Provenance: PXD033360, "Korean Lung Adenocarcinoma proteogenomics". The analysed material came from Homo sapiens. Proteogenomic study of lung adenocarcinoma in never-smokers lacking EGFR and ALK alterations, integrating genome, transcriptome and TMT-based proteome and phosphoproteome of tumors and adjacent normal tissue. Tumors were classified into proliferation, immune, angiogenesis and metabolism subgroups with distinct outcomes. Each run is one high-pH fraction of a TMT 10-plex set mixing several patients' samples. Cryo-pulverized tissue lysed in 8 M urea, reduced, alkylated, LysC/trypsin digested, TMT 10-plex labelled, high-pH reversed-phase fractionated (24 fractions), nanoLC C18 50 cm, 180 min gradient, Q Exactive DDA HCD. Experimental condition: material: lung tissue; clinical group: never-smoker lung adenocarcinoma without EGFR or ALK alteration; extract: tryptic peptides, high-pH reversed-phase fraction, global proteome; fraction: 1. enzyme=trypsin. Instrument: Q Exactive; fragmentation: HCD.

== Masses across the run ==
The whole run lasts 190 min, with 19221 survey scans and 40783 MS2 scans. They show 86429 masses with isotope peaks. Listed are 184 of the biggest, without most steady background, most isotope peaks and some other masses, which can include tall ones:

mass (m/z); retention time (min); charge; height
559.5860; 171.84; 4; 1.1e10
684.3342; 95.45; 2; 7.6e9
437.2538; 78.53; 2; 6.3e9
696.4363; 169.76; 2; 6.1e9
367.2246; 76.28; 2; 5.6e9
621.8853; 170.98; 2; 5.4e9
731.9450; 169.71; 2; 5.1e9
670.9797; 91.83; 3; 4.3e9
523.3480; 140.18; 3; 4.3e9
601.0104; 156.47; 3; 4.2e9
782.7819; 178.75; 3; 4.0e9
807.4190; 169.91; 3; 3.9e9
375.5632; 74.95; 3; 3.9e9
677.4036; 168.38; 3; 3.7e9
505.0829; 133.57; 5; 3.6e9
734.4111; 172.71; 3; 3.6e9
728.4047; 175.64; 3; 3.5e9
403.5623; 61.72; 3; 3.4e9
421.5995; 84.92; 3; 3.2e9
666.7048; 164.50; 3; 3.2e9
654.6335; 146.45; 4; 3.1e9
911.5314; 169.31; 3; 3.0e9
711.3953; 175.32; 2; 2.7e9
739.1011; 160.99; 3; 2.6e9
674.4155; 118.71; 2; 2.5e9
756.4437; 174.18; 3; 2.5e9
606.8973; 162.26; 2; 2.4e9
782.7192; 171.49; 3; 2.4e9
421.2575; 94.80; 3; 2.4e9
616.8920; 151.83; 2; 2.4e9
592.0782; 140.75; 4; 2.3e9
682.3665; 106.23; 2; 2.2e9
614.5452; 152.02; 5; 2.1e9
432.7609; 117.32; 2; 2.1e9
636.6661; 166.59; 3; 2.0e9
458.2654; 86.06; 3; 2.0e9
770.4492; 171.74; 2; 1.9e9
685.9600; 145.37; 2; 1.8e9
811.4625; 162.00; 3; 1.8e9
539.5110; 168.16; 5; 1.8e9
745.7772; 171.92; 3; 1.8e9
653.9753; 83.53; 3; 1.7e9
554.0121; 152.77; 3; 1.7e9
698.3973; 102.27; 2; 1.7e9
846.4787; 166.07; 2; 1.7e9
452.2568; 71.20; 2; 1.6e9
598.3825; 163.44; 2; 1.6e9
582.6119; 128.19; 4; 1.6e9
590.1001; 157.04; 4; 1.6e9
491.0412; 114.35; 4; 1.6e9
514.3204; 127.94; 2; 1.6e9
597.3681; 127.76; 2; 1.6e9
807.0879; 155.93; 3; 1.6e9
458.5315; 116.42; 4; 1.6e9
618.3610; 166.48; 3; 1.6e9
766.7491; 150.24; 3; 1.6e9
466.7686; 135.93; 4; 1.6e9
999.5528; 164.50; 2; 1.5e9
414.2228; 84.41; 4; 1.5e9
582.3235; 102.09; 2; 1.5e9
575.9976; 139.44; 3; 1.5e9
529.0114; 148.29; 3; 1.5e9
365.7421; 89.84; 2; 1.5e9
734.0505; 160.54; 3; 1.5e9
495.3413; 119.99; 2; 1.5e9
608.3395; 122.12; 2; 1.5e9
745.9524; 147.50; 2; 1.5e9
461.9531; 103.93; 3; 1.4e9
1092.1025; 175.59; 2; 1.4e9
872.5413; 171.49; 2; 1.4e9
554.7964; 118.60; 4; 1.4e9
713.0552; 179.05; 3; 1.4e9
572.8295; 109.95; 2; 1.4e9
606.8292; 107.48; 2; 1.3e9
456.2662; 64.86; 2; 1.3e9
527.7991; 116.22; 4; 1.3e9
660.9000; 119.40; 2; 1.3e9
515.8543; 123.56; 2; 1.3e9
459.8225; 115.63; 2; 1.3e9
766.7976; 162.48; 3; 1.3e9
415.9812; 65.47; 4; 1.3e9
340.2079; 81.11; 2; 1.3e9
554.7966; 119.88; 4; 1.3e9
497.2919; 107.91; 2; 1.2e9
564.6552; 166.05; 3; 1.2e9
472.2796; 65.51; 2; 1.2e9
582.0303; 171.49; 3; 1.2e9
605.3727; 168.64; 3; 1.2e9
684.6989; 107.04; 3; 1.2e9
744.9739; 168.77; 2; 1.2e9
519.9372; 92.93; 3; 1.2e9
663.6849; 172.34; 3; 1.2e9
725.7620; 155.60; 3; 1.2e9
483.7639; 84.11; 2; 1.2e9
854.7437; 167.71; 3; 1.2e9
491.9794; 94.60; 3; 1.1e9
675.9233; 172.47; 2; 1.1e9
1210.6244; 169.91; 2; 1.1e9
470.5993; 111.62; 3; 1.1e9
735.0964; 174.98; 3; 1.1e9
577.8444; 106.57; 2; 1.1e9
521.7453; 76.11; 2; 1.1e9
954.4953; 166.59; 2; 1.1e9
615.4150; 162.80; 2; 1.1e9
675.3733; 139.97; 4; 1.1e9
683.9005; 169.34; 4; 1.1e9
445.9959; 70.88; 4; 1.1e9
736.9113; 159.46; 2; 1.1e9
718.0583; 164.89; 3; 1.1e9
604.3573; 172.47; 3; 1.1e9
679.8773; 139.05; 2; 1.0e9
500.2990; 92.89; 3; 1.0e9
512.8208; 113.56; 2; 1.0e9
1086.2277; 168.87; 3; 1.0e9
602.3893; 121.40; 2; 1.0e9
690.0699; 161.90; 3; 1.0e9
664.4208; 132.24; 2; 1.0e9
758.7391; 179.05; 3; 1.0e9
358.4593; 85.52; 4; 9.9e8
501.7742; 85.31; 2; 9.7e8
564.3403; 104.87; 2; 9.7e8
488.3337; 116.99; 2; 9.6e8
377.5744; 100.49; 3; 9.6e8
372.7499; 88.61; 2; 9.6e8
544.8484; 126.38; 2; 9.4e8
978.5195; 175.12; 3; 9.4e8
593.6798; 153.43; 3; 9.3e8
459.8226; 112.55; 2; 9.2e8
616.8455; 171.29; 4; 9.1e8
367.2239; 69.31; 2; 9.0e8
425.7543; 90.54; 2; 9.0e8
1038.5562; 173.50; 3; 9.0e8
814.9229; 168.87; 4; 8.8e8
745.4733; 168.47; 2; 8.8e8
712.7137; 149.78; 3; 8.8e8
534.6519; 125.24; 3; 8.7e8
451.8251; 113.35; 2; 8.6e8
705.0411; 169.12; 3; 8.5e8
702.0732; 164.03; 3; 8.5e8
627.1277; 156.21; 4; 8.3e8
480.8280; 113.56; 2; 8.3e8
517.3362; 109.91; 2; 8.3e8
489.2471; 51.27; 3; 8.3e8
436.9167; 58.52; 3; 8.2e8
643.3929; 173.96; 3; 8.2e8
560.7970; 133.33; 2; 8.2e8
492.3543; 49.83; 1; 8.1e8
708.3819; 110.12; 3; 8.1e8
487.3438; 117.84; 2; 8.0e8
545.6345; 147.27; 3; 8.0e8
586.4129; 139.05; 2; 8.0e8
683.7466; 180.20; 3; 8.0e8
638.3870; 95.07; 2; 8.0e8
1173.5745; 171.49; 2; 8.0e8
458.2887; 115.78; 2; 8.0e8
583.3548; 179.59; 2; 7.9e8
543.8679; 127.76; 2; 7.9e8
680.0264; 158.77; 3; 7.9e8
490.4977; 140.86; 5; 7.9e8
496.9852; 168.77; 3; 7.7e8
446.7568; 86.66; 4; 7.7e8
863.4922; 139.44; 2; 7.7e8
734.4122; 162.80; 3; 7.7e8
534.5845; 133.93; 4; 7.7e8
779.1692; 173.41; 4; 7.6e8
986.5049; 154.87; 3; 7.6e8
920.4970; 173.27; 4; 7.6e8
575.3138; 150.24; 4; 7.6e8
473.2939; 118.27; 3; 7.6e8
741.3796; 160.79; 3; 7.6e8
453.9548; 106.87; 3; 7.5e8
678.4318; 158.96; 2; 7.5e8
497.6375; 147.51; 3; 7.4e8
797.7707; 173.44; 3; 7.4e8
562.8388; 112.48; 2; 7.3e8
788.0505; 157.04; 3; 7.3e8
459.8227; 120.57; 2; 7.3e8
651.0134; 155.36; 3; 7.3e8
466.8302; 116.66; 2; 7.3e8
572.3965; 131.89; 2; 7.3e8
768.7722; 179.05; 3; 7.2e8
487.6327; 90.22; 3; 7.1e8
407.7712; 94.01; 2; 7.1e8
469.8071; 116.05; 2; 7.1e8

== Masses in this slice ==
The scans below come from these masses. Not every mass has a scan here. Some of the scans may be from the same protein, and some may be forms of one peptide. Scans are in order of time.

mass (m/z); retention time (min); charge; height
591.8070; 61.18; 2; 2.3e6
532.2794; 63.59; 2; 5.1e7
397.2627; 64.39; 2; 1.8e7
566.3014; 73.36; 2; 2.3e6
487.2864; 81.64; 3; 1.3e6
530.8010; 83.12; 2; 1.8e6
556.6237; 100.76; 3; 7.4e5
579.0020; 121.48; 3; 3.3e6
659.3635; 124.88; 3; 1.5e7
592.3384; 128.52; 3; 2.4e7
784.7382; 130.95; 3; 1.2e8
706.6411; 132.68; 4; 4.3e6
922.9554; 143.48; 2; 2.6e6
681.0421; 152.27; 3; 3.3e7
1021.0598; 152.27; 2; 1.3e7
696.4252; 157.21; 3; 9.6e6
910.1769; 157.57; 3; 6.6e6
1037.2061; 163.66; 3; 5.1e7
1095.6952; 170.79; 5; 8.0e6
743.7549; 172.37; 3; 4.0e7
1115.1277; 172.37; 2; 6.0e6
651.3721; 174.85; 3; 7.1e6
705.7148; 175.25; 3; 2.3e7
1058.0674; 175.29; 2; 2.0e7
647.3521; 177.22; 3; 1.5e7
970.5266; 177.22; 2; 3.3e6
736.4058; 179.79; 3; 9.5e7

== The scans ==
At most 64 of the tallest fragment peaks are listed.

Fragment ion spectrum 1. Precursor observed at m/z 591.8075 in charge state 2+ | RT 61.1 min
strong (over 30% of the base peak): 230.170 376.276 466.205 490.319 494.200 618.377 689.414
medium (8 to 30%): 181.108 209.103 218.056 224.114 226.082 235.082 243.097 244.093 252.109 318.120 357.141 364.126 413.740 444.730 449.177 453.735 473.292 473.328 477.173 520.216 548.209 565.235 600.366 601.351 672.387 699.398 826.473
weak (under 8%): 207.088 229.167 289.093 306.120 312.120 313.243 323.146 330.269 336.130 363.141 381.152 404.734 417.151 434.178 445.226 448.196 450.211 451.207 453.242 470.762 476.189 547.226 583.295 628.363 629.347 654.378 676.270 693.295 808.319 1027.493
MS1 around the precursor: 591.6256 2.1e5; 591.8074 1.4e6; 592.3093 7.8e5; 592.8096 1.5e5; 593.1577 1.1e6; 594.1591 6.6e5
Suggested sequence: [Acetyl]-AENHAQNK[TMT6plex]
Est. probability: 0.99
Source protein: Motile sperm domain-containing protein 2 (MOSPD2, Q8NHP6)
Matched peaks: y4 689.414 | y3 618.377 | intact tag 230.170 | y2 490.319 | b4 494.200 | y1 376.276 | a4 466.205 | y3-NH3 601.351 | internal NH 252.109 | y5^2 413.740 | b4-NH3 477.173 | internal HA 209.103 | b5 565.235 | internal NH-CO 224.114 | b5-NH3 548.209 | b2 243.097 | y2-NH3 473.292 | y4-NH3 672.387 | internal HA-CO 181.108 | y3-H2O 600.366 | internal EN-H2O 226.082 | y5 826.473 | b3 357.141 | internal EN 244.093 | precursor-NH3^2 583.295 | b4-H2O 476.189 | internal NHA 323.146 | b6 693.295 | b6-NH3 676.270 | internal NHAQ 451.207 | internal ENH-H2O 363.141 | y6^2 470.762 | internal ENH 381.152 | b5-H2O 547.226

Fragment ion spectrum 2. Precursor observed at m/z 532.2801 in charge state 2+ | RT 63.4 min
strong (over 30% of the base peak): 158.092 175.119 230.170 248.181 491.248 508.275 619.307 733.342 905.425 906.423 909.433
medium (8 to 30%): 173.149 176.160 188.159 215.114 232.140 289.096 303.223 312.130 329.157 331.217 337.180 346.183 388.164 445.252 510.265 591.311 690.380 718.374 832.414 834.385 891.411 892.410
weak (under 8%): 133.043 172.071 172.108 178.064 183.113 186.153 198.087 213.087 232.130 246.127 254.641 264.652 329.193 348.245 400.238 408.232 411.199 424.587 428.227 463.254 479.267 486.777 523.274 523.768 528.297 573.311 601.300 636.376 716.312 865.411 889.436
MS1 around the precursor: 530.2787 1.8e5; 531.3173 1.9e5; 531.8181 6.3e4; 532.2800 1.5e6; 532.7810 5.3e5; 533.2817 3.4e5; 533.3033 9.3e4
Suggested sequence: [TMT6plex]-TC[Carbamidomethyl]QVNGR
Est. probability: 0.99
Source protein: Complement factor B (CFB, P00751)
Matched peaks: b3 619.307 | intact tag 230.170 | y1 175.119 | b2 491.248 | y1-NH3 158.092 | y6 733.342 | b4 718.374 | a3 591.311 | internal C[Carbamidomethyl]Q 289.096 | y3-NH3 329.157 | b1 331.217 | a4 690.380 | b5 832.414 | a1 303.223 | y4 445.252 | y2-NH3 215.114 | internal C[Carbamidomethyl]QV 388.164 | y3 346.183 | y2 232.140 | immonium C(cam) 133.043 | precursor-H2O^2 523.274 | y5 573.311 | a2 463.254 | precursor-NH3^2 523.768 | internal NG 172.071 | b6 889.436 | y6-NH3 716.312 | b3-H2O 601.300 | y4-NH3 428.227

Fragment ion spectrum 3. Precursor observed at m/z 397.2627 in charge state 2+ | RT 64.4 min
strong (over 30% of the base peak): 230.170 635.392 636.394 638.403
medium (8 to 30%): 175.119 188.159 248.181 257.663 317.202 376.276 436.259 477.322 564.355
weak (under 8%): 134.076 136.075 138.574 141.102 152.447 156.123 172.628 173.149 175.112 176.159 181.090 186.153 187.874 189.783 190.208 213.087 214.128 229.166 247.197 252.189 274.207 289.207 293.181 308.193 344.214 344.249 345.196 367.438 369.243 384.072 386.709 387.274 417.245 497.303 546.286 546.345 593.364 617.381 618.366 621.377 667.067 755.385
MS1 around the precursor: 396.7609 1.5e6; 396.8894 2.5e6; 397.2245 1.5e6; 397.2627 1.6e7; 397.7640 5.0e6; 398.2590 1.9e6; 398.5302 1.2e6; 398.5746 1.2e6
Suggested sequence: unknown

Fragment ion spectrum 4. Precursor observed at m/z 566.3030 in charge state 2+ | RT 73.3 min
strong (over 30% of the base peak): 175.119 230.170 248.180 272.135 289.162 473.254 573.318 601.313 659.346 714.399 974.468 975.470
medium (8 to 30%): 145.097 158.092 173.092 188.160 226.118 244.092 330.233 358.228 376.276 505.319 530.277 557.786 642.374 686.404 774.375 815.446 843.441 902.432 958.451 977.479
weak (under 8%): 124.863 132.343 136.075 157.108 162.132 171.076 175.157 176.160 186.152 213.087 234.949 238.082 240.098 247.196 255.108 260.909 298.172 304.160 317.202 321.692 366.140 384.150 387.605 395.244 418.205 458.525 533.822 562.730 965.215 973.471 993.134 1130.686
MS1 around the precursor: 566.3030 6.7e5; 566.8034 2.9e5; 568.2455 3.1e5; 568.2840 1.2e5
Suggested sequence: [TMT6plex]-QDGAIENR
Est. probability: 0.99
Source protein: Plasma membrane calcium-transporting ATPase 1 (ATP2B1, P20020)
Matched peaks: b4 601.313 | y6 659.346 | intact tag 230.170 | y2 289.162 | y1 175.119 | b2 473.254 | y2-NH3 272.135 | b5 714.399 | a4 573.318 | b6 843.441 | b3 530.277 | y1-NH3 158.092 | internal EN 244.092 | b1 358.228 | a6 815.446 | y7 774.375 | precursor-NH3^2 557.786 | a1 330.233 | a5 686.404 | y3 418.205 | y1-H2O 157.108

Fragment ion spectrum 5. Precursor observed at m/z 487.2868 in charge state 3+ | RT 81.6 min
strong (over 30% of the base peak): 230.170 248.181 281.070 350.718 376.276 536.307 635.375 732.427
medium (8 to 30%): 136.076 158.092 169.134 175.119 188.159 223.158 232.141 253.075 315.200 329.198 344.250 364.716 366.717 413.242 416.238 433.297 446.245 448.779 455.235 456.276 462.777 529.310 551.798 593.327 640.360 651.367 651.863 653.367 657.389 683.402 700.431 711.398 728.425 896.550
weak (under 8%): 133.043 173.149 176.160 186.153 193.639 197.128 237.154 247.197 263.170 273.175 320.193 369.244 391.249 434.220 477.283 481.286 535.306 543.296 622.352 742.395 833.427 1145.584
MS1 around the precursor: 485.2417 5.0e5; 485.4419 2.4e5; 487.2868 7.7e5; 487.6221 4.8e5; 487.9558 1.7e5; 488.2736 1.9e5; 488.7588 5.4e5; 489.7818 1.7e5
Suggested sequence: [TMT6plex]-RSPSAPVC[Carbamidomethyl]K[TMT6plex]
Est. probability: 0.99
Source protein: Protein FAM117B (FAM117B, Q6P1L5)
Matched peaks: y2 536.307 | intact tag 230.170 | y1 376.276 | y3 635.375 | y4 732.427 | a5 700.431 | b4^2 329.198 | b5-NH3 711.398 | b2-NH3 456.276 | b6^2 413.242 | b5 728.425 | b4-NH3 640.360 | b5^2 364.716 | y4^2 366.717 | b4 657.389 | b7^2 462.777 | b1^2 193.639 | immonium C(cam) 133.043 | b2^2 237.154 | precursor-H2O^3 481.286 | b4-H2O^2 320.193

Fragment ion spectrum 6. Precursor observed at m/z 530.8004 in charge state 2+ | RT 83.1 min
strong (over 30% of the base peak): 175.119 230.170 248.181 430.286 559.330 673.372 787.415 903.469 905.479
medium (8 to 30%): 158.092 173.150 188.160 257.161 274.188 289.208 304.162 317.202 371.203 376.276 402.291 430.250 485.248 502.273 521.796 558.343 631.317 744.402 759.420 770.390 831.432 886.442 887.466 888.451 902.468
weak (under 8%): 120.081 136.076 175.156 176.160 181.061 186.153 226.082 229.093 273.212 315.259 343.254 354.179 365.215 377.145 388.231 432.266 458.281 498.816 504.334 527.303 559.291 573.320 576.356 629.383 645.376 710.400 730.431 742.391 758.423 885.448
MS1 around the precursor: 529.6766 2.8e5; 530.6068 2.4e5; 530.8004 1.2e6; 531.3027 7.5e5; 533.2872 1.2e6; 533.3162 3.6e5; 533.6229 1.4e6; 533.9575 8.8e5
Suggested sequence: [TMT6plex]-SIQ[Deamidated]NNVR
Est. probability: 0.99
Source protein: Inter-alpha-trypsin inhibitor heavy chain H4 (ITIH4, Q14624)
Matched peaks: intact tag 230.170 | y1 175.119 | b5 787.415 | b4 673.372 | b3 559.330 | b2 430.286 | b1 317.202 | y4 502.273 | y1-NH3 158.092 | y4-NH3 485.248 | a2 402.291 | a5 759.420 | a1 289.208 | b5-NH3 770.390 | y3-NH3 371.203 | y6 744.402 | y2-NH3 257.161 | y2 274.188 | y5 631.317 | precursor-H2O^2 521.796 | y3 388.231 | internal NN 229.093 | a4 645.376

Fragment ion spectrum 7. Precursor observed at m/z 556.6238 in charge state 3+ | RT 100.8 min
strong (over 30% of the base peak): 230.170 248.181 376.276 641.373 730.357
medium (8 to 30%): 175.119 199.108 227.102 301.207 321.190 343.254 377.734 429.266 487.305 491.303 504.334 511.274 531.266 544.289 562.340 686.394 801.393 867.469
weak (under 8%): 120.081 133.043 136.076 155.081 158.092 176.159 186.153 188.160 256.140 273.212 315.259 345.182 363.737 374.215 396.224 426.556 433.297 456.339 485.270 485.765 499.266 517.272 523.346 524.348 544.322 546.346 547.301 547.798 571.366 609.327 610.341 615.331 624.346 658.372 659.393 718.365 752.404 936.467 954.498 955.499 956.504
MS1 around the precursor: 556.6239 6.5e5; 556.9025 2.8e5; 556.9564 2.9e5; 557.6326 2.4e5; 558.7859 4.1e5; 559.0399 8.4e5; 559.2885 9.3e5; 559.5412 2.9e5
Suggested sequence: [TMT6plex]-AQDADAPEPGLQAR
Est. probability: 0.99
Source protein: Rho guanine nucleotide exchange factor 15 (ARHGEF15, O94989)
Matched peaks: intact tag 230.170 | b5 730.357 | y6 641.373 | b3 544.289 | y1 175.119 | b6 801.393 | y8 867.469 | y6^2 321.190 | b2 429.266 | b1 301.207 | y6-NH3 624.346 | y5 544.322 | b4 615.331 | y1-NH3 158.092 | y7-H2O 752.404 | y3 374.215 | a1 273.212 | internal PGLQ 396.224

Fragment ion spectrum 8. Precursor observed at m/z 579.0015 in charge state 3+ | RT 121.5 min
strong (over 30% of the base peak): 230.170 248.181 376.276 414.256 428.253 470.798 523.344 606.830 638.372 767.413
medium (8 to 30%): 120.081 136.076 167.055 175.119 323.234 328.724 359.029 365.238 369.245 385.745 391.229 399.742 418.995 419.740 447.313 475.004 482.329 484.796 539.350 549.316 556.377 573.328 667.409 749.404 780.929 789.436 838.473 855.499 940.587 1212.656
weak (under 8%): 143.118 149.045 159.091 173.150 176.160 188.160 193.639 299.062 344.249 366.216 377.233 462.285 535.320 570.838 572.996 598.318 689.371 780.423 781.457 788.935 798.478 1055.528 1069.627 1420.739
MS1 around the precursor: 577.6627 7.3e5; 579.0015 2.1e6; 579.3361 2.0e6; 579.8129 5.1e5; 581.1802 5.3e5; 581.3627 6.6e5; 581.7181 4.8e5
Suggested sequence: [TMT6plex]-RLGQNGIEDFK[TMT6plex]
Est. probability: 0.99
Source protein: Serine/threonine-protein kinase MRCK beta (CDC42BPB, Q9Y5S2) (or a close relative)
Matched peaks: intact tag 230.170 | y2 523.344 | y1 376.276 | b6^2 428.253 | b9^2 606.830 | y4 767.413 | y3 638.372 | b4-NH3 667.409 | immonium F 120.081 | b6-NH3 838.473 | b3-NH3 539.350 | b5^2 399.742 | y4-H2O 749.404 | b8^2 549.316 | b6 855.499 | b9 1212.656 | precursor-NH3^3 573.328 | b3 556.377 | b2-NH3 482.329 | b7^2 484.796 | b6-NH3^2 419.740 | b5-NH3^2 391.229 | b5-NH3 781.457 | b5 798.478 | b1^2 193.639 | b9-NH3^2 598.318 | precursor-H2O^3 572.996

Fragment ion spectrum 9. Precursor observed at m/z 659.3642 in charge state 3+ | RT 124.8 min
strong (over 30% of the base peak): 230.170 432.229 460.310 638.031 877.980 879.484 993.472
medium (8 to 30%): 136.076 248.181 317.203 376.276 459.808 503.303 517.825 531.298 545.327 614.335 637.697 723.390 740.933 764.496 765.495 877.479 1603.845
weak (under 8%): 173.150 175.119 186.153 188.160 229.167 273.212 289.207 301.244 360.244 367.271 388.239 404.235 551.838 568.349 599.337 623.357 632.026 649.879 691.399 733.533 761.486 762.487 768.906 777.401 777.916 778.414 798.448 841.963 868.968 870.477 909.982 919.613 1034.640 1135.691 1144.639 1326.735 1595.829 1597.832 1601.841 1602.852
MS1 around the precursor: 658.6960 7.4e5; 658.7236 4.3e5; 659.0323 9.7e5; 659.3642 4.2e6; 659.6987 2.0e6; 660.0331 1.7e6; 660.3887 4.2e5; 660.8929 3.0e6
Suggested sequence: [TMT6plex]-SDVM[Oxidation]YTDWK[TMT6plex]K[TMT6plex]
Est. probability: 0.99
Source protein: Alpha-1-acid glycoprotein 2 (ORM2, P19652)
Matched peaks: precursor-CH4SO^3 638.031 | y3^2 460.310 | intact tag 230.170 | b2 432.229 | b7-CH4SO 993.472 | a3 503.303 | y1 376.276 | b3 531.298 | y4^2 517.825 | immonium Y 136.076 | y7^2 723.390 | b4-CH4SO 614.335 | b1 317.203 | b5-CH4SO 777.401 | y6^2 649.879 | y3 919.613 | a1 289.207 | y7-CH4SO^2 691.399 | a2 404.235 | y5^2 568.349 | y4 1034.640 | y2 733.533 | y5 1135.691 | y2^2 367.271

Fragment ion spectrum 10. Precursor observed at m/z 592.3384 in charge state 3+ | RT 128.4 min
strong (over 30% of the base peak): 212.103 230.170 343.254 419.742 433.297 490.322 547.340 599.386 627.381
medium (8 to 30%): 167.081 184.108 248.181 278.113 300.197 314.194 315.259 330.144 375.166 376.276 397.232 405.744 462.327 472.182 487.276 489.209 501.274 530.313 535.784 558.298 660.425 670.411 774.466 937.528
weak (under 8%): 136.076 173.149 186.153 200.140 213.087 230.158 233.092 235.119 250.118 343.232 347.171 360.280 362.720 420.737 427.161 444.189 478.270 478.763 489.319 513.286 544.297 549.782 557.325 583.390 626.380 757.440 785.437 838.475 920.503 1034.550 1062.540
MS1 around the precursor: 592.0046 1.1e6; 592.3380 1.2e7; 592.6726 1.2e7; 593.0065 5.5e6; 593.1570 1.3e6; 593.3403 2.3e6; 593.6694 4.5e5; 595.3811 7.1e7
Suggested sequence: [TMT6plex]-LFHPNYNINGK[TMT6plex]
Est. probability: 0.99
Source protein: Complement factor B (CFB, P00751)
Matched peaks: b2 490.322 | b3 627.381 | y3 547.340 | intact tag 230.170 | b1 343.254 | a3 599.386 | internal PN 212.103 | y2 433.297 | b5^2 419.742 | y4 660.425 | y5 774.466 | y1 376.276 | a2 462.327 | a1 315.259 | b3^2 314.194 | internal PN-CO 184.108 | b7^2 558.298 | internal NY 278.113 | internal PNY 375.166 | y3-NH3 530.313 | internal PNYN 489.209 | b6^2 501.274 | y6 937.528 | immonium Y 136.076 | b7-NH3^2 549.782 | y5-NH3 757.440 | internal NY-CO 250.118 | b5 838.475 | y7-NH3 1034.550 | y6-NH3 920.503 | b4^2 362.720 | internal HP 235.119

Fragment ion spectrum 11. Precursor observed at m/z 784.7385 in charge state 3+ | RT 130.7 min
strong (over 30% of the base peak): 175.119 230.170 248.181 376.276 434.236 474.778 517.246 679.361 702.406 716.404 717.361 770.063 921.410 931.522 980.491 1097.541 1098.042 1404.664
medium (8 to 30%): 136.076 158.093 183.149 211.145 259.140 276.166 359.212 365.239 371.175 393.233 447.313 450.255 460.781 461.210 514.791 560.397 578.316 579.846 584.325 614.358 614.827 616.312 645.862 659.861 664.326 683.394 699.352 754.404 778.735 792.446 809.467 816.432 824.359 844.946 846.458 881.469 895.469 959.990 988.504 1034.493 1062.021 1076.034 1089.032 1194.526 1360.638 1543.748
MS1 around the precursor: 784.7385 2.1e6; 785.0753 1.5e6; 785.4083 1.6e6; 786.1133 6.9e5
Suggested sequence: [TMT6plex]-YGQTIRPIC[Carbamidomethyl]LPC[Carbamidomethyl]TEGTTR
Est. probability: 0.99
Source protein: Complement factor B (CFB, P00751)
Matched peaks: intact tag 230.170 | y8 921.410 | y12 1404.664 | y1 175.119 | y4 434.236 | b4 679.361 | b6-NH3 931.522 | b6^2 474.778 | b10^2 716.404 | y17^2 980.491 | b3 578.316 | b9^2 659.861 | b5 792.446 | y10 1194.526 | b1 393.233 | internal PI-CO 183.149 | y2-NH3 259.140 | b14^2 959.990 | a1 365.239 | y7 824.359 | y9 1034.493 | b7-NH3^2 514.791 | internal PIC[Carbamidomethyl] 371.175 | y1-NH3 158.093 | y6 664.326 | b12^2 844.946 | immonium Y 136.076 | b2 450.255 | b13^2 895.469 | y8^2 461.210 | internal PI 211.145 | b15^2 988.504 | precursor-H2O^3 778.735 | y13-NH3 1543.748 | y2 276.166 | b8^2 579.846

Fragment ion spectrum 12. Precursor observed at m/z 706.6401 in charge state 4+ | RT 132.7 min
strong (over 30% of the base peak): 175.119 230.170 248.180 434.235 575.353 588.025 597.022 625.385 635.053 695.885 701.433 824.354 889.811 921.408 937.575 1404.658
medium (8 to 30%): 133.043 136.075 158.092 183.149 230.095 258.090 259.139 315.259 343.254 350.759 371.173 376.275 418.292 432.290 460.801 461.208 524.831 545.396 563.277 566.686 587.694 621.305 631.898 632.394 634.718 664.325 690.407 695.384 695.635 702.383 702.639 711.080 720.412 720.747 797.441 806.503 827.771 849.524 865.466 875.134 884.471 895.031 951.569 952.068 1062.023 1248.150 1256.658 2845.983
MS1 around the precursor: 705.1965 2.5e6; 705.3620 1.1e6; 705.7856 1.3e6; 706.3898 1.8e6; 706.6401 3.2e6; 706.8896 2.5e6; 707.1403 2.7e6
Suggested sequence: [TMT6plex]-LK[TMT6plex]YGQTIRPIC[Carbamidomethyl]LPC[Carbamidomethyl]TEGTTR via the M+1 peak
Est. probability: 0.99
Source protein: Complement factor B (CFB, P00751)
Matched peaks: y8 921.408 | intact tag 230.170 | b8-NH3^2 701.433 | y1 175.119 | y4 434.235 | b11^3 597.022 | b12^3 isotope 635.053 | y12 1404.658 | b6^2 575.353 | y7 824.354 | y6 664.325 | b5^2 524.831 | b10-NH3^2 806.503 | b12^2 isotope 952.068 | b1 343.254 | b14^3 isotope 720.747 | b7^2 isotope 632.394 | y8^2 461.208 | b11^2 895.031 | b7^2 631.898 | y5 563.277 | y2-NH3 259.139 | b12^3 634.718 | y1-NH3 158.092 | b3^2 432.290 | a1 315.259 | b14^3 720.412 | y18^2 1062.023 | b12^2 951.569 | immonium C(cam) 133.043 | internal PC[Carbamidomethyl] 258.090 | immonium Y 136.075 | b2^2 350.759 | b4^2 460.801 | internal PIC[Carbamidomethyl] 371.173 | internal PC[Carbamidomethyl]-CO 230.095

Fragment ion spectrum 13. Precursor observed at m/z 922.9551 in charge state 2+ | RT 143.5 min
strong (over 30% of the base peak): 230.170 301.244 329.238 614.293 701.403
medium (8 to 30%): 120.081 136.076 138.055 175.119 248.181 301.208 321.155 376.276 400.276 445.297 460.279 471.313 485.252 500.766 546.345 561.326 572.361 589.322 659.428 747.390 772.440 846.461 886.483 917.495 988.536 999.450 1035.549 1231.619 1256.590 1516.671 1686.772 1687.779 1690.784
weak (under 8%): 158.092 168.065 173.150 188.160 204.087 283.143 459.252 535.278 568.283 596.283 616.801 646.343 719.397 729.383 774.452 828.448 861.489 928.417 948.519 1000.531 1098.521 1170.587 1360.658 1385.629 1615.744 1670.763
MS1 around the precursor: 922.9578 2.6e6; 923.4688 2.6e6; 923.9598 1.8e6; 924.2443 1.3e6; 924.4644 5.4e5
Suggested sequence: [TMT6plex]-VMEGTVAAQDEFYR
Est. probability: 0.99
Source protein: Tyrosine-protein kinase CSK (CSK, P41240)
Matched peaks: intact tag 230.170 | y4 614.293 | b1 329.238 | a1 301.244 | immonium F 120.081 | y13 1516.671 | b5 747.390 | y1 175.119 | b7 917.495 | y11 1256.590 | y3 485.252 | b6 846.461 | b2 460.279 | b3 589.322 | y2-NH3 321.155 | b8 988.536 | y8 999.450 | immonium Y 136.076 | b10 1231.619 | a3 561.326 | b5-H2O 729.383 | y1-NH3 158.092 | y12 1385.629 | b4 646.343 | a5 719.397 | y9 1098.521 | b6-H2O 828.448 | y4-H2O 596.283 | y7 928.417 | b11 1360.658

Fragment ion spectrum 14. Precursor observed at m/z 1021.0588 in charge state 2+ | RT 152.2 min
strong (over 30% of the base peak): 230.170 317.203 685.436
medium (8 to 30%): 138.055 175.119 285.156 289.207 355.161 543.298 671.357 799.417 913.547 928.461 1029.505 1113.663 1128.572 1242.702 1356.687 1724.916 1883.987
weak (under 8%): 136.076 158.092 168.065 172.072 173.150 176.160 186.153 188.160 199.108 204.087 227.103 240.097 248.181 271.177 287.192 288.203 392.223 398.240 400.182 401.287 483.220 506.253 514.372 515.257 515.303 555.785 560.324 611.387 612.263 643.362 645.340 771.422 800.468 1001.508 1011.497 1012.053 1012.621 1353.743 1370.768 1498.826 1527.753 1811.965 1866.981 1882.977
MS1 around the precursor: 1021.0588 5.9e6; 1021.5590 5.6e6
Suggested sequence: [TMT6plex]-SPEQQETVLDGNLIIR
Est. probability: 0.99
Source protein: Inter-alpha-trypsin inhibitor heavy chain H4 (ITIH4, Q14624)
Matched peaks: y6 685.436 | intact tag 230.170 | b1 317.203 | a1 289.207 | y15 1724.916 | y1 175.119 | y10 1113.663 | b3 543.298 | b10 1356.687 | b4 671.357 | b7 1029.505 | b6 928.461 | y8 913.547 | y11 1242.702 | b5 799.417 | b8 1128.572 | internal PEQ 355.161 | internal GNL 285.156 | internal PE 227.103 | y12 1370.768 | y13 1498.826 | y7 800.468 | y2 288.203 | a3 515.303 | y2-NH3 271.177 | internal GNLI 398.240 | a4 643.362 | internal PEQQE 612.263 | a7 1001.508 | y9 1012.621 | internal LDGN 400.182 | precursor-H2O^2 1012.053 | y12-NH3 1353.743 | a5 771.422 | y1-NH3 158.092 | b12 1527.753 | internal GN 172.072 | y3 401.287 | b7-H2O 1011.497 | internal PE-CO 199.108 | internal PEQQ 483.220 | y4 514.372 | y5-NH3 611.387

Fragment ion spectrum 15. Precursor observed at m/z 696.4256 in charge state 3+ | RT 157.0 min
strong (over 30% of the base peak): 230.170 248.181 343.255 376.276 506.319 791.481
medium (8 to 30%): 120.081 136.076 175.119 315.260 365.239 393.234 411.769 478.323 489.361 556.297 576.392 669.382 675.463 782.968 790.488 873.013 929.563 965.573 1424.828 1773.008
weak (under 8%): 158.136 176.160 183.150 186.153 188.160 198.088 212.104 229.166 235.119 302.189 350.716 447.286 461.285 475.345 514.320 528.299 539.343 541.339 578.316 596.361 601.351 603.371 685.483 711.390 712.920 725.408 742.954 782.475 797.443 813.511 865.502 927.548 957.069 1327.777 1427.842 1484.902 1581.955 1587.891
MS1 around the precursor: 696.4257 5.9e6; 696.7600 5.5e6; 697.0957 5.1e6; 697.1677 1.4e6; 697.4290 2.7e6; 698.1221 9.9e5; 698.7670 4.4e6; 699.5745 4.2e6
Suggested sequence: [TMT6plex]-LYPPLNTIRDVSLK[TMT6plex]
Est. probability: 0.99
Source protein: NADP-dependent malic enzyme (ME1, P48163)
Matched peaks: intact tag 230.170 | b1 343.255 | b2 506.319 | y12^2 791.481 | y1 376.276 | a1 315.260 | y13^2 873.013 | y3 576.392 | immonium Y 136.076 | a2 478.323 | y4 675.463 | y5 790.488 | y6-NH3 929.563 | y2 489.361 | y12-NH3^2 782.968 | y11^2 742.954 | y11 1484.902 | b5 813.511 | y12 1581.955 | y12-H2O^2 782.475 | b6 927.548 | b3 603.371

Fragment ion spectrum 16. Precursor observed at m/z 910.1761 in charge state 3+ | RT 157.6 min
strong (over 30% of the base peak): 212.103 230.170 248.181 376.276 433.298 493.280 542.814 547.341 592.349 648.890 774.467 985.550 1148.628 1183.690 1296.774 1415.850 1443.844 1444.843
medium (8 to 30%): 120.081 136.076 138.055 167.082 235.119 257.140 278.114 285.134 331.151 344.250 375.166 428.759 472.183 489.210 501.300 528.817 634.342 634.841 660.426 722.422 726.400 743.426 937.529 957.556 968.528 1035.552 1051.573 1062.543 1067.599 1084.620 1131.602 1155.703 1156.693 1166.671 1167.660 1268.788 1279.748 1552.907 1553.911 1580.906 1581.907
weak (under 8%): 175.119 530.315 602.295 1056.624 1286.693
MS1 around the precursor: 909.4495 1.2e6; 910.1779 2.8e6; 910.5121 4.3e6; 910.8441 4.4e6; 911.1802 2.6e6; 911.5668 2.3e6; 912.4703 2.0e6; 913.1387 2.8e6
Relative to scan 10, this peptide measures about 953.51 Da heavier. Shared peaks include scan 10's y1, y2, y3, y4, y5 and y6. Moved by the same mass: that scan's b1 to 1296.774 (b9 here), b2 to 1443.844 (b10 here), b3 to 1580.906 (b11 here).
Suggested sequence: [TMT6plex]-RDLEIEVVLFHPNYNINGK[TMT6plex]
Est. probability: 0.99
Source protein: Complement factor B (CFB, P00751)
Matched peaks: b8^2 592.349 | b7^2 542.814 | y8 1148.628 | intact tag 230.170 | y3 547.341 | b6^2 493.280 | y2 433.298 | b9^2 648.890 | a10 1415.850 | y1 376.276 | b10 isotope 1444.843 | b6 985.550 | y5 774.467 | b8 1183.690 | internal PN 212.103 | b10 1443.844 | b9 1296.774 | y6 937.529 | b7 1084.620 | y4 660.426 | a11 isotope 1553.911 | a11 1552.907 | immonium F 120.081 | internal PNYN 489.210 | y8-NH3 1131.602 | y7 1051.573 | internal HP 235.119 | b11 isotope 1581.907 | b6-NH3 968.528 | b11 1580.906 | b7-NH3 1067.599 | internal PNY 375.166 | b4 743.426 | internal NY 278.114 | internal FH-CO 257.140 | b2 501.300 | b4-NH3 726.400 | b8-NH3 1166.671 | immonium Y 136.076 | b10^2 722.422 | a6 957.556 | b5^2 428.759 | internal FH 285.134 | b9-NH3 1279.748 | internal PNYNI 602.295 | a7 1056.624 | y3-NH3 530.315

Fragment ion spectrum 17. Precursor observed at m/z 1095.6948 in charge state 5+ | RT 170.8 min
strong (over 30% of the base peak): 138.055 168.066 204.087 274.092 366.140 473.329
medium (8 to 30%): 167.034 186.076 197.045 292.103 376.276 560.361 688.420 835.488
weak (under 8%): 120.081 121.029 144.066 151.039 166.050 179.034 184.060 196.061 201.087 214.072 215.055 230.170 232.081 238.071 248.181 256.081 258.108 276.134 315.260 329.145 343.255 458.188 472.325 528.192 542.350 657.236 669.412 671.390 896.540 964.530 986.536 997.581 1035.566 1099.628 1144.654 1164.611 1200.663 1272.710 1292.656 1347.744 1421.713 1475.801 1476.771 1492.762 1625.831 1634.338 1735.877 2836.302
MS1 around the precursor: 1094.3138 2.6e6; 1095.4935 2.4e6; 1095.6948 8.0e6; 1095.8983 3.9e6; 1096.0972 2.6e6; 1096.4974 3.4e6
Suggested sequence: [TMT6plex]-LPTQN[Glycan:HexNAc4Hex5NeuAc2]ITFQTESSVAEQEAEFQSPK[TMT6plex] via the M+2 peak
Est. probability: 0.90
Source protein: Inter-alpha-trypsin inhibitor heavy chain H4 (ITIH4, Q14624)
Matched peaks: HexNAc fragment oxonium 138.055 | HexNAc oxonium 204.087 | HexNAc-2H2O oxonium 168.066 | HexHexNAc oxonium 366.140 | NeuAc-H2O oxonium 274.092 | y2 473.329 | HexNAc-H2O oxonium 186.076 | y3 560.361 | NeuAc oxonium 292.103 | y1 376.276 | y5 835.488 | y4 688.420 | intact tag 230.170 | HexNAc fragment oxonium 144.066 | y7 1035.566 | b1 343.255 | y6 964.530 | y11 1492.762 | HexHexNAcNeuAc oxonium 657.236 | Y1^2 1735.877 | b6 896.540 | y3-H2O 542.350 | y8 1164.611 | y4-NH3 671.390 | internal AEQE 458.188 | immonium F 120.081 | b4 669.412 | Hex2HexNAc oxonium 528.192 | y10 1421.713 | internal EQ 258.108 | b8 1144.654 | internal AEQ 329.145 | internal AE 201.087 | Y0^2 1634.338 | b7 997.581 | internal FQ 276.134 | a1 315.260 | b9 1272.710

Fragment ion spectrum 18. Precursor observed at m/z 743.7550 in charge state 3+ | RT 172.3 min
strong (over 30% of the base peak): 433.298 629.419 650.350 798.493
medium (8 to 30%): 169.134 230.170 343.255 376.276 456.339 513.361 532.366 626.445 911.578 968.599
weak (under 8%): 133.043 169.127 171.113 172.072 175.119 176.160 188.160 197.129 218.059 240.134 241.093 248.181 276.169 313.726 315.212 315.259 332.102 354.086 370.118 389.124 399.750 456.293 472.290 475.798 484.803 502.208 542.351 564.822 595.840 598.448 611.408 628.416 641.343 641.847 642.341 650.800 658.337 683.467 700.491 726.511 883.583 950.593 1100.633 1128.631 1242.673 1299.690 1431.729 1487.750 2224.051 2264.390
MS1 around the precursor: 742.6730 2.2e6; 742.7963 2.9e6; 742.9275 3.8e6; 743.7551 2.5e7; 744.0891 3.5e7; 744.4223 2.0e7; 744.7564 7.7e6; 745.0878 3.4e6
Suggested sequence: [TMT6plex]-ILGLGDLGC[Carbamidomethyl]NGMGIPVGK[TMT6plex]
Est. probability: 0.99
Source protein: NADP-dependent malic enzyme (ME1, P48163)
Matched peaks: y4 629.419 | b6 798.493 | y2 433.298 | intact tag 230.170 | y3 532.366 | b7 911.578 | b8 968.599 | b4 626.445 | b3 513.361 | internal PV-CO 169.134 | b1 343.255 | b2 456.339 | y1 376.276 | y4^2 315.212 | internal GC[Carbamidomethyl]N 332.102 | a1 315.259 | b5 683.467 | internal GC[Carbamidomethyl]NG 389.124 | immonium C(cam) 133.043 | b9 1128.631 | a4 598.448 | b13 1487.750 | internal NG 172.072 | b11 1299.690 | a9 1100.633 | internal PV 197.129 | y4-H2O 611.408 | b8-H2O 950.593 | b10 1242.673 | internal LG 171.113 | a7 883.583 | internal GC[Carbamidomethyl] 218.059

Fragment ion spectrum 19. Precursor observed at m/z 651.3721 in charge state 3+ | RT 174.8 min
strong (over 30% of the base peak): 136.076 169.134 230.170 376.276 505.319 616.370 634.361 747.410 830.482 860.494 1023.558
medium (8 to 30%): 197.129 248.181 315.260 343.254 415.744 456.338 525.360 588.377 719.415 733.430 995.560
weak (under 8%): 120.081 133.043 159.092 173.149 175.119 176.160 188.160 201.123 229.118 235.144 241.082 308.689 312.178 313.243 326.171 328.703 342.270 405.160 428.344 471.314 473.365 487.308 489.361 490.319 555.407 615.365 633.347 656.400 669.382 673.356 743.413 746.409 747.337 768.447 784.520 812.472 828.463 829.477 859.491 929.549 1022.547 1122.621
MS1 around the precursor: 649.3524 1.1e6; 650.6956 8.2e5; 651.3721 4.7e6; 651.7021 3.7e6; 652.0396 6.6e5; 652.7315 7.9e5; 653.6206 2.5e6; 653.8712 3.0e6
Suggested sequence: [TMT6plex]-ILC[Carbamidomethyl]MLYVPVEEK[TMT6plex]
Est. probability: 0.99
Source protein: Rho guanine nucleotide exchange factor 10 (ARHGEF10, O15013)
Matched peaks: b4 747.410 | b5 860.494 | y5 830.482 | b3 616.370 | y3 634.361 | immonium Y 136.076 | intact tag 230.170 | internal VP-CO 169.134 | y1 376.276 | b6 1023.558 | y2 505.319 | b2 456.338 | b1 343.254 | y4 733.430 | a4 719.415 | internal VP 197.129 | a1 315.260 | a6 995.560 | y5^2 415.744 | a3 588.377 | internal PVE 326.171 | y2-H2O 487.308 | b7 1122.621 | y6 929.549 | immonium C(cam) 133.043 | internal VE 229.118 | internal VE-CO 201.123 | y5-H2O 812.472 | internal LC[Carbamidomethyl]M 405.160 | a2 428.344

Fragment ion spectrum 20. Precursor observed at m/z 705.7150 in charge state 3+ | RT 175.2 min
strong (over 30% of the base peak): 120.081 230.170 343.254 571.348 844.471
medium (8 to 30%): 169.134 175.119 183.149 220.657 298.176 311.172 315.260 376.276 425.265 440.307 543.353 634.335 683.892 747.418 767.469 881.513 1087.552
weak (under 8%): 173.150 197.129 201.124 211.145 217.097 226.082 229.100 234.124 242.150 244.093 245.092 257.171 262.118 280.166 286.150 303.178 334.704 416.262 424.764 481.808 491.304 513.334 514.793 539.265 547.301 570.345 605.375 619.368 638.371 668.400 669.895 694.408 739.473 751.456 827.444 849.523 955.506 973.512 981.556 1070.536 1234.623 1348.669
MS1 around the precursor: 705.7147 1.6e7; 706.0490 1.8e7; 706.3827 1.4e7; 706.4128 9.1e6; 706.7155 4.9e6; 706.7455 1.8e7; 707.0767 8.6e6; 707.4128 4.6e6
Suggested sequence: [TMT6plex]-IPMPVNFNEPLSMLQR
Est. probability: 0.99
Source protein: Oxysterol-binding protein 1 (OSBP, P22059) (or a close relative)
Matched peaks: b3 571.348 | b1 343.254 | y7 844.471 | intact tag 230.170 | immonium F 120.081 | y5 634.335 | a1 315.260 | internal PVN 311.172 | b5 767.469 | b6 881.513 | y1 175.119 | a3 543.353 | internal PV-CO 169.134 | b2 440.307 | y9 1087.552 | internal PL-CO 183.149 | y6 747.418 | internal PLS 298.176 | internal NF 262.118 | internal NF-CO 234.124 | a5 739.473 | y2-NH3 286.150 | y8 973.512 | internal PV 197.129 | y4 547.301 | internal PL 211.145 | y3 416.262 | y2 303.178 | internal PLS-H2O 280.166 | internal PM 229.100 | internal LQ 242.150 | y8-H2O 955.506 | internal NE-H2O 226.082 | y7-NH3 827.444 | internal NE 244.093 | y10 1234.623 | y9-NH3 1070.536 | internal PMPVN 539.265 | b4 668.400 | internal LS 201.124 | y11 1348.669

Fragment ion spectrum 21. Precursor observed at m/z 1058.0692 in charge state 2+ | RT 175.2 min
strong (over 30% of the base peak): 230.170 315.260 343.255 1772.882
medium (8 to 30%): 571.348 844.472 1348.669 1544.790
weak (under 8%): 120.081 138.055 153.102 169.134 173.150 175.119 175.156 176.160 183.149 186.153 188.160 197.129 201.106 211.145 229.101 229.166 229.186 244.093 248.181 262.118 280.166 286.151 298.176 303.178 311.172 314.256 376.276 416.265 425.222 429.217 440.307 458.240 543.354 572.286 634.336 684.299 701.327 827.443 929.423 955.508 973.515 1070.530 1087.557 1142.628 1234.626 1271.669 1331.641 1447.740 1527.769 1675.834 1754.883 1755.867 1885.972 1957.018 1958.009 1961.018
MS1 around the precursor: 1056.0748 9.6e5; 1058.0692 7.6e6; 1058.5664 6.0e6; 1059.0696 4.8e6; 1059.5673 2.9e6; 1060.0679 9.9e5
The same neutral mass as scan 20, at another charge and at about the same time. The peaks in common include scan 20's y2, y3, y5, y7, y8, y9, y10 and y11.
Suggested sequence: [TMT6plex]-IPMPVNFNEPLSMLQR
Est. probability: 0.99
Source protein: Oxysterol-binding protein 1 (OSBP, P22059) (or a close relative)
Matched peaks: intact tag 230.170 | y15 1772.882 | a1 315.260 | b1 343.255 | y7 844.472 | y13 1544.790 | y11 1348.669 | b3 571.348 | internal PVN 311.172 | y1 175.119 | internal PV-CO 169.134 | y9 1087.557 | y10 1234.626 | b2 440.307 | internal PM 229.101 | internal PM-CO 201.106 | y15-NH3 1755.867 | a3 543.354 | internal PV 197.129 | y8 973.515 | y5 634.336 | internal PLS 298.176 | y7-NH3 827.443 | y12 1447.740 | internal PLS-H2O 280.166 | internal PVNFNE 701.327 | immonium F 120.081 | internal PMPV 425.222 | internal PVNF 458.240 | y3 416.265 | y14 1675.834 | b9 1271.669 | internal PL 211.145 | y11-NH3 1331.641 | internal PVNFN 572.286 | y15-H2O 1754.883 | y2-NH3 286.151 | internal NF 262.118 | y9-NH3 1070.530 | y8-H2O 955.508 | internal NE 244.093 | y13-NH3 1527.769 | internal PL-CO 183.149 | y2 303.178 | internal PLSM 429.217 | b8 1142.628

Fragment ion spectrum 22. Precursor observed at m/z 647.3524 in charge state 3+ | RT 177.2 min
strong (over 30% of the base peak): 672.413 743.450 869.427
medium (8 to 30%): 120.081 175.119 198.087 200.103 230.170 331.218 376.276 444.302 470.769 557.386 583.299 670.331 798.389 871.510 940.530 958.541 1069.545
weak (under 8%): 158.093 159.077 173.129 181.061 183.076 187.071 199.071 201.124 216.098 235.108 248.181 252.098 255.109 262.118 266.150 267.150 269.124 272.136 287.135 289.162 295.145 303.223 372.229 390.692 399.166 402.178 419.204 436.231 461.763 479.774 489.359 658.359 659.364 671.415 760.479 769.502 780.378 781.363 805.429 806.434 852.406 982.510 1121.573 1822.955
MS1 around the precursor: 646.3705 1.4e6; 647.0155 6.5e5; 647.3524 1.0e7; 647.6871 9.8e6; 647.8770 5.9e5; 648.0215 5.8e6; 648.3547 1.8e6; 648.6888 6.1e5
Suggested sequence: [TMT6plex]-TLLDAQSLAQSFFNR
Est. probability: 0.99
Source protein: Protein phosphatase 1F (PPM1F, P49593)
Matched peaks: b4 672.413 | y7 869.427 | b5 743.450 | b2 444.302 | y5 670.331 | b3 557.386 | b7-H2O 940.530 | y6 798.389 | immonium F 120.081 | y1 175.119 | b7 958.541 | b6 871.510 | y4 583.299 | b1 331.218 | internal QS-H2O 198.087 | y9 1069.545 | internal AQ 200.103 | intact tag 230.170 | y6-NH3 781.363 | y8 982.510 | y2-NH3 272.136 | internal SL-CO 173.129 | y6-H2O 780.378 | internal AQS-H2O 269.124 | y3 436.231 | y3-NH3 419.204 | y2 289.162 | internal QS 216.098 | internal DA 187.071 | y6-H2O^2 390.692 | internal SL 201.124 | y1-NH3 158.093 | internal AQS 287.135 | y7-NH3 852.406 | a1 303.223 | internal SF 235.108 | internal DA-CO 159.077 | internal FF-CO 267.150 | internal FN 262.118 | internal FF 295.145

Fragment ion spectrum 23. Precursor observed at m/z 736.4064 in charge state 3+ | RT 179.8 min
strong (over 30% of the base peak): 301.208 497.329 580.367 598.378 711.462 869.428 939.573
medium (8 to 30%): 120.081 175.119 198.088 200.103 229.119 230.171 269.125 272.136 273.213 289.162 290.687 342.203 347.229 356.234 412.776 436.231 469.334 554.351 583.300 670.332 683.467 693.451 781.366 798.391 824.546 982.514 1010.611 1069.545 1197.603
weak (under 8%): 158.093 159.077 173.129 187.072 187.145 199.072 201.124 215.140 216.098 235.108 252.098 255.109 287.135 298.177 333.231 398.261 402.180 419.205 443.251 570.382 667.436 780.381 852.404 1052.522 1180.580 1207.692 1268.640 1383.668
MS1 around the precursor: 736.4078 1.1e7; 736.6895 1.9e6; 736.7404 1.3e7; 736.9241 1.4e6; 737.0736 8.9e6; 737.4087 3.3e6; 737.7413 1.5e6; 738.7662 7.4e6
Against scan 22, this peptide measures about 267.16 Da heavier. Recurring here: scan 22's y2, y3, y4, y5, y6, y7, y8 and y9. Shifted by that mass: that scan's b1 to 598.378 (b4 here), b2 to 711.462 (b5 here), b3 to 824.546 (b6 here), b4 to 939.573 (b7 here), b5 to 1010.611 (b8 here).
Suggested sequence: [TMT6plex]-APVTLLDAQSLAQSFFNR
Est. probability: 0.99
Source protein: Protein phosphatase 1F (PPM1F, P49593)
Matched peaks: b4 598.378 | b5 711.462 | b4-H2O 580.367 | y7 869.428 | b1 301.208 | b7 939.573 | b3 497.329 | y9 1069.545 | y5 670.332 | y6 798.391 | y8 982.514 | y1 175.119 | b6 824.546 | intact tag 230.171 | immonium F 120.081 | internal QS-H2O 198.088 | b8 1010.611 | y4 583.300 | y3 436.231 | y2-NH3 272.136 | internal AQ 200.103 | a5 683.467 | internal LLD 342.203 | internal LD 229.119 | a1 273.213 | y2 289.162 | b5-H2O 693.451 | internal AQS-H2O 269.125 | a3 469.334 | y6-NH3 781.366 | y10 1197.603 | internal VT 201.124 | internal DA 187.072 | y3-NH3 419.205 | internal DA-CO 159.077 | internal QS 216.098 | internal VT-CO 173.129 | internal AQS 287.135 | b2 398.261 | a4 570.382 | internal TL-CO 187.145 | b10-H2O 1207.692 | y10-NH3 1180.580 | y7-NH3 852.404 | internal TL 215.140 | y11 1268.640 | y12 1383.668 | internal TLLD 443.251 | internal PVT 298.177 | y6-H2O 780.381 | y9-NH3 1052.522 | internal SF 235.108 | y1-NH3 158.093

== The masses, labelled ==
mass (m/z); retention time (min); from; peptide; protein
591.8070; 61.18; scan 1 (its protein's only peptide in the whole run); [Acetyl]-AENHAQNK[TMT6plex]; MOSPD2 (rests on one peptide)
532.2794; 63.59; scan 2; [TMT6plex]-TC[Carbamidomethyl]QVNGR; CFB
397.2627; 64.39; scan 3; unlabelled; -
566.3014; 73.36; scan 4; [TMT6plex]-QDGAIENR; ATP2B1
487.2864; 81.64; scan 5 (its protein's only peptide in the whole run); [TMT6plex]-RSPSAPVC[Carbamidomethyl]K[TMT6plex]; FAM117B (rests on one peptide)
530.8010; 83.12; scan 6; [TMT6plex]-SIQ[Deamidated]NNVR; ITIH4
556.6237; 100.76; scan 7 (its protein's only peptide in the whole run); [TMT6plex]-AQDADAPEPGLQAR; ARHGEF15 (rests on one peptide)
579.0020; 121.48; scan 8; [TMT6plex]-RLGQNGIEDFK[TMT6plex]; CDC42BPB (or a close relative)
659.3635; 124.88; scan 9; [TMT6plex]-SDVM[Oxidation]YTDWK[TMT6plex]K[TMT6plex]; ORM2
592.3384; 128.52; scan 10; [TMT6plex]-LFHPNYNINGK[TMT6plex]; CFB
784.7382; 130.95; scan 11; [TMT6plex]-YGQTIRPIC[Carbamidomethyl]LPC[Carbamidomethyl]TEGTTR; CFB
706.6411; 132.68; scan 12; [TMT6plex]-LK[TMT6plex]YGQTIRPIC[Carbamidomethyl]LPC[Carbamidomethyl]TEGTTR via the M+1 peak; CFB
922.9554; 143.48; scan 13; [TMT6plex]-VMEGTVAAQDEFYR; CSK
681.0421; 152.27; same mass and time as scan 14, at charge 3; [TMT6plex]-SPEQQETVLDGNLIIR; ITIH4
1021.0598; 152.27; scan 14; [TMT6plex]-SPEQQETVLDGNLIIR; ITIH4
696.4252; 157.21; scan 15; [TMT6plex]-LYPPLNTIRDVSLK[TMT6plex]; ME1
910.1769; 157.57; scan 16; [TMT6plex]-RDLEIEVVLFHPNYNINGK[TMT6plex]; CFB
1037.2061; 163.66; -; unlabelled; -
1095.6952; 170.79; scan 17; [TMT6plex]-LPTQN[Glycan:HexNAc4Hex5NeuAc2]ITFQTESSVAEQEAEFQSPK[TMT6plex] via the M+2 peak; ITIH4
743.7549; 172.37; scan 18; [TMT6plex]-ILGLGDLGC[Carbamidomethyl]NGMGIPVGK[TMT6plex]; ME1
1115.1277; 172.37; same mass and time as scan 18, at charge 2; [TMT6plex]-ILGLGDLGC[Carbamidomethyl]NGMGIPVGK[TMT6plex]; ME1
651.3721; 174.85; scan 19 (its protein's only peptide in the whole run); [TMT6plex]-ILC[Carbamidomethyl]MLYVPVEEK[TMT6plex]; ARHGEF10 (rests on one peptide)
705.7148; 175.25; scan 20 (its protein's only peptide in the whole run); [TMT6plex]-IPMPVNFNEPLSMLQR; OSBP (or a close relative) (rests on one peptide)
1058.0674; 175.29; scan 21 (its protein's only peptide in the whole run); [TMT6plex]-IPMPVNFNEPLSMLQR; OSBP (or a close relative) (rests on one peptide)
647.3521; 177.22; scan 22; [TMT6plex]-TLLDAQSLAQSFFNR; PPM1F
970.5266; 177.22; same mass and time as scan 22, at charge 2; [TMT6plex]-TLLDAQSLAQSFFNR; PPM1F
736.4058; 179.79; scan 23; [TMT6plex]-APVTLLDAQSLAQSFFNR; PPM1F

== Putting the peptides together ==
- Scans 2, 10, 11, 12 and 16: 5 peptides of Complement factor B (CFB, P00751). These scans cover residues 144-150, 546-564 and 586-605 of its 764 residues.
- Scans 6, 14 and 17: 3 peptides of Inter-alpha-trypsin inhibitor heavy chain H4 (ITIH4, Q14624). These scans cover residues 225-240, 397-403 and 513-537 of its 930 residues.
- Scans 15 and 18: 2 peptides of NADP-dependent malic enzyme (ME1, P48163). These scans cover residues 156-173 and 499-512 of its 572 residues.
- Scans 22 and 23: 2 peptides of Protein phosphatase 1F (PPM1F, P49593). These scans cover residues 115-132 of its 454 residues.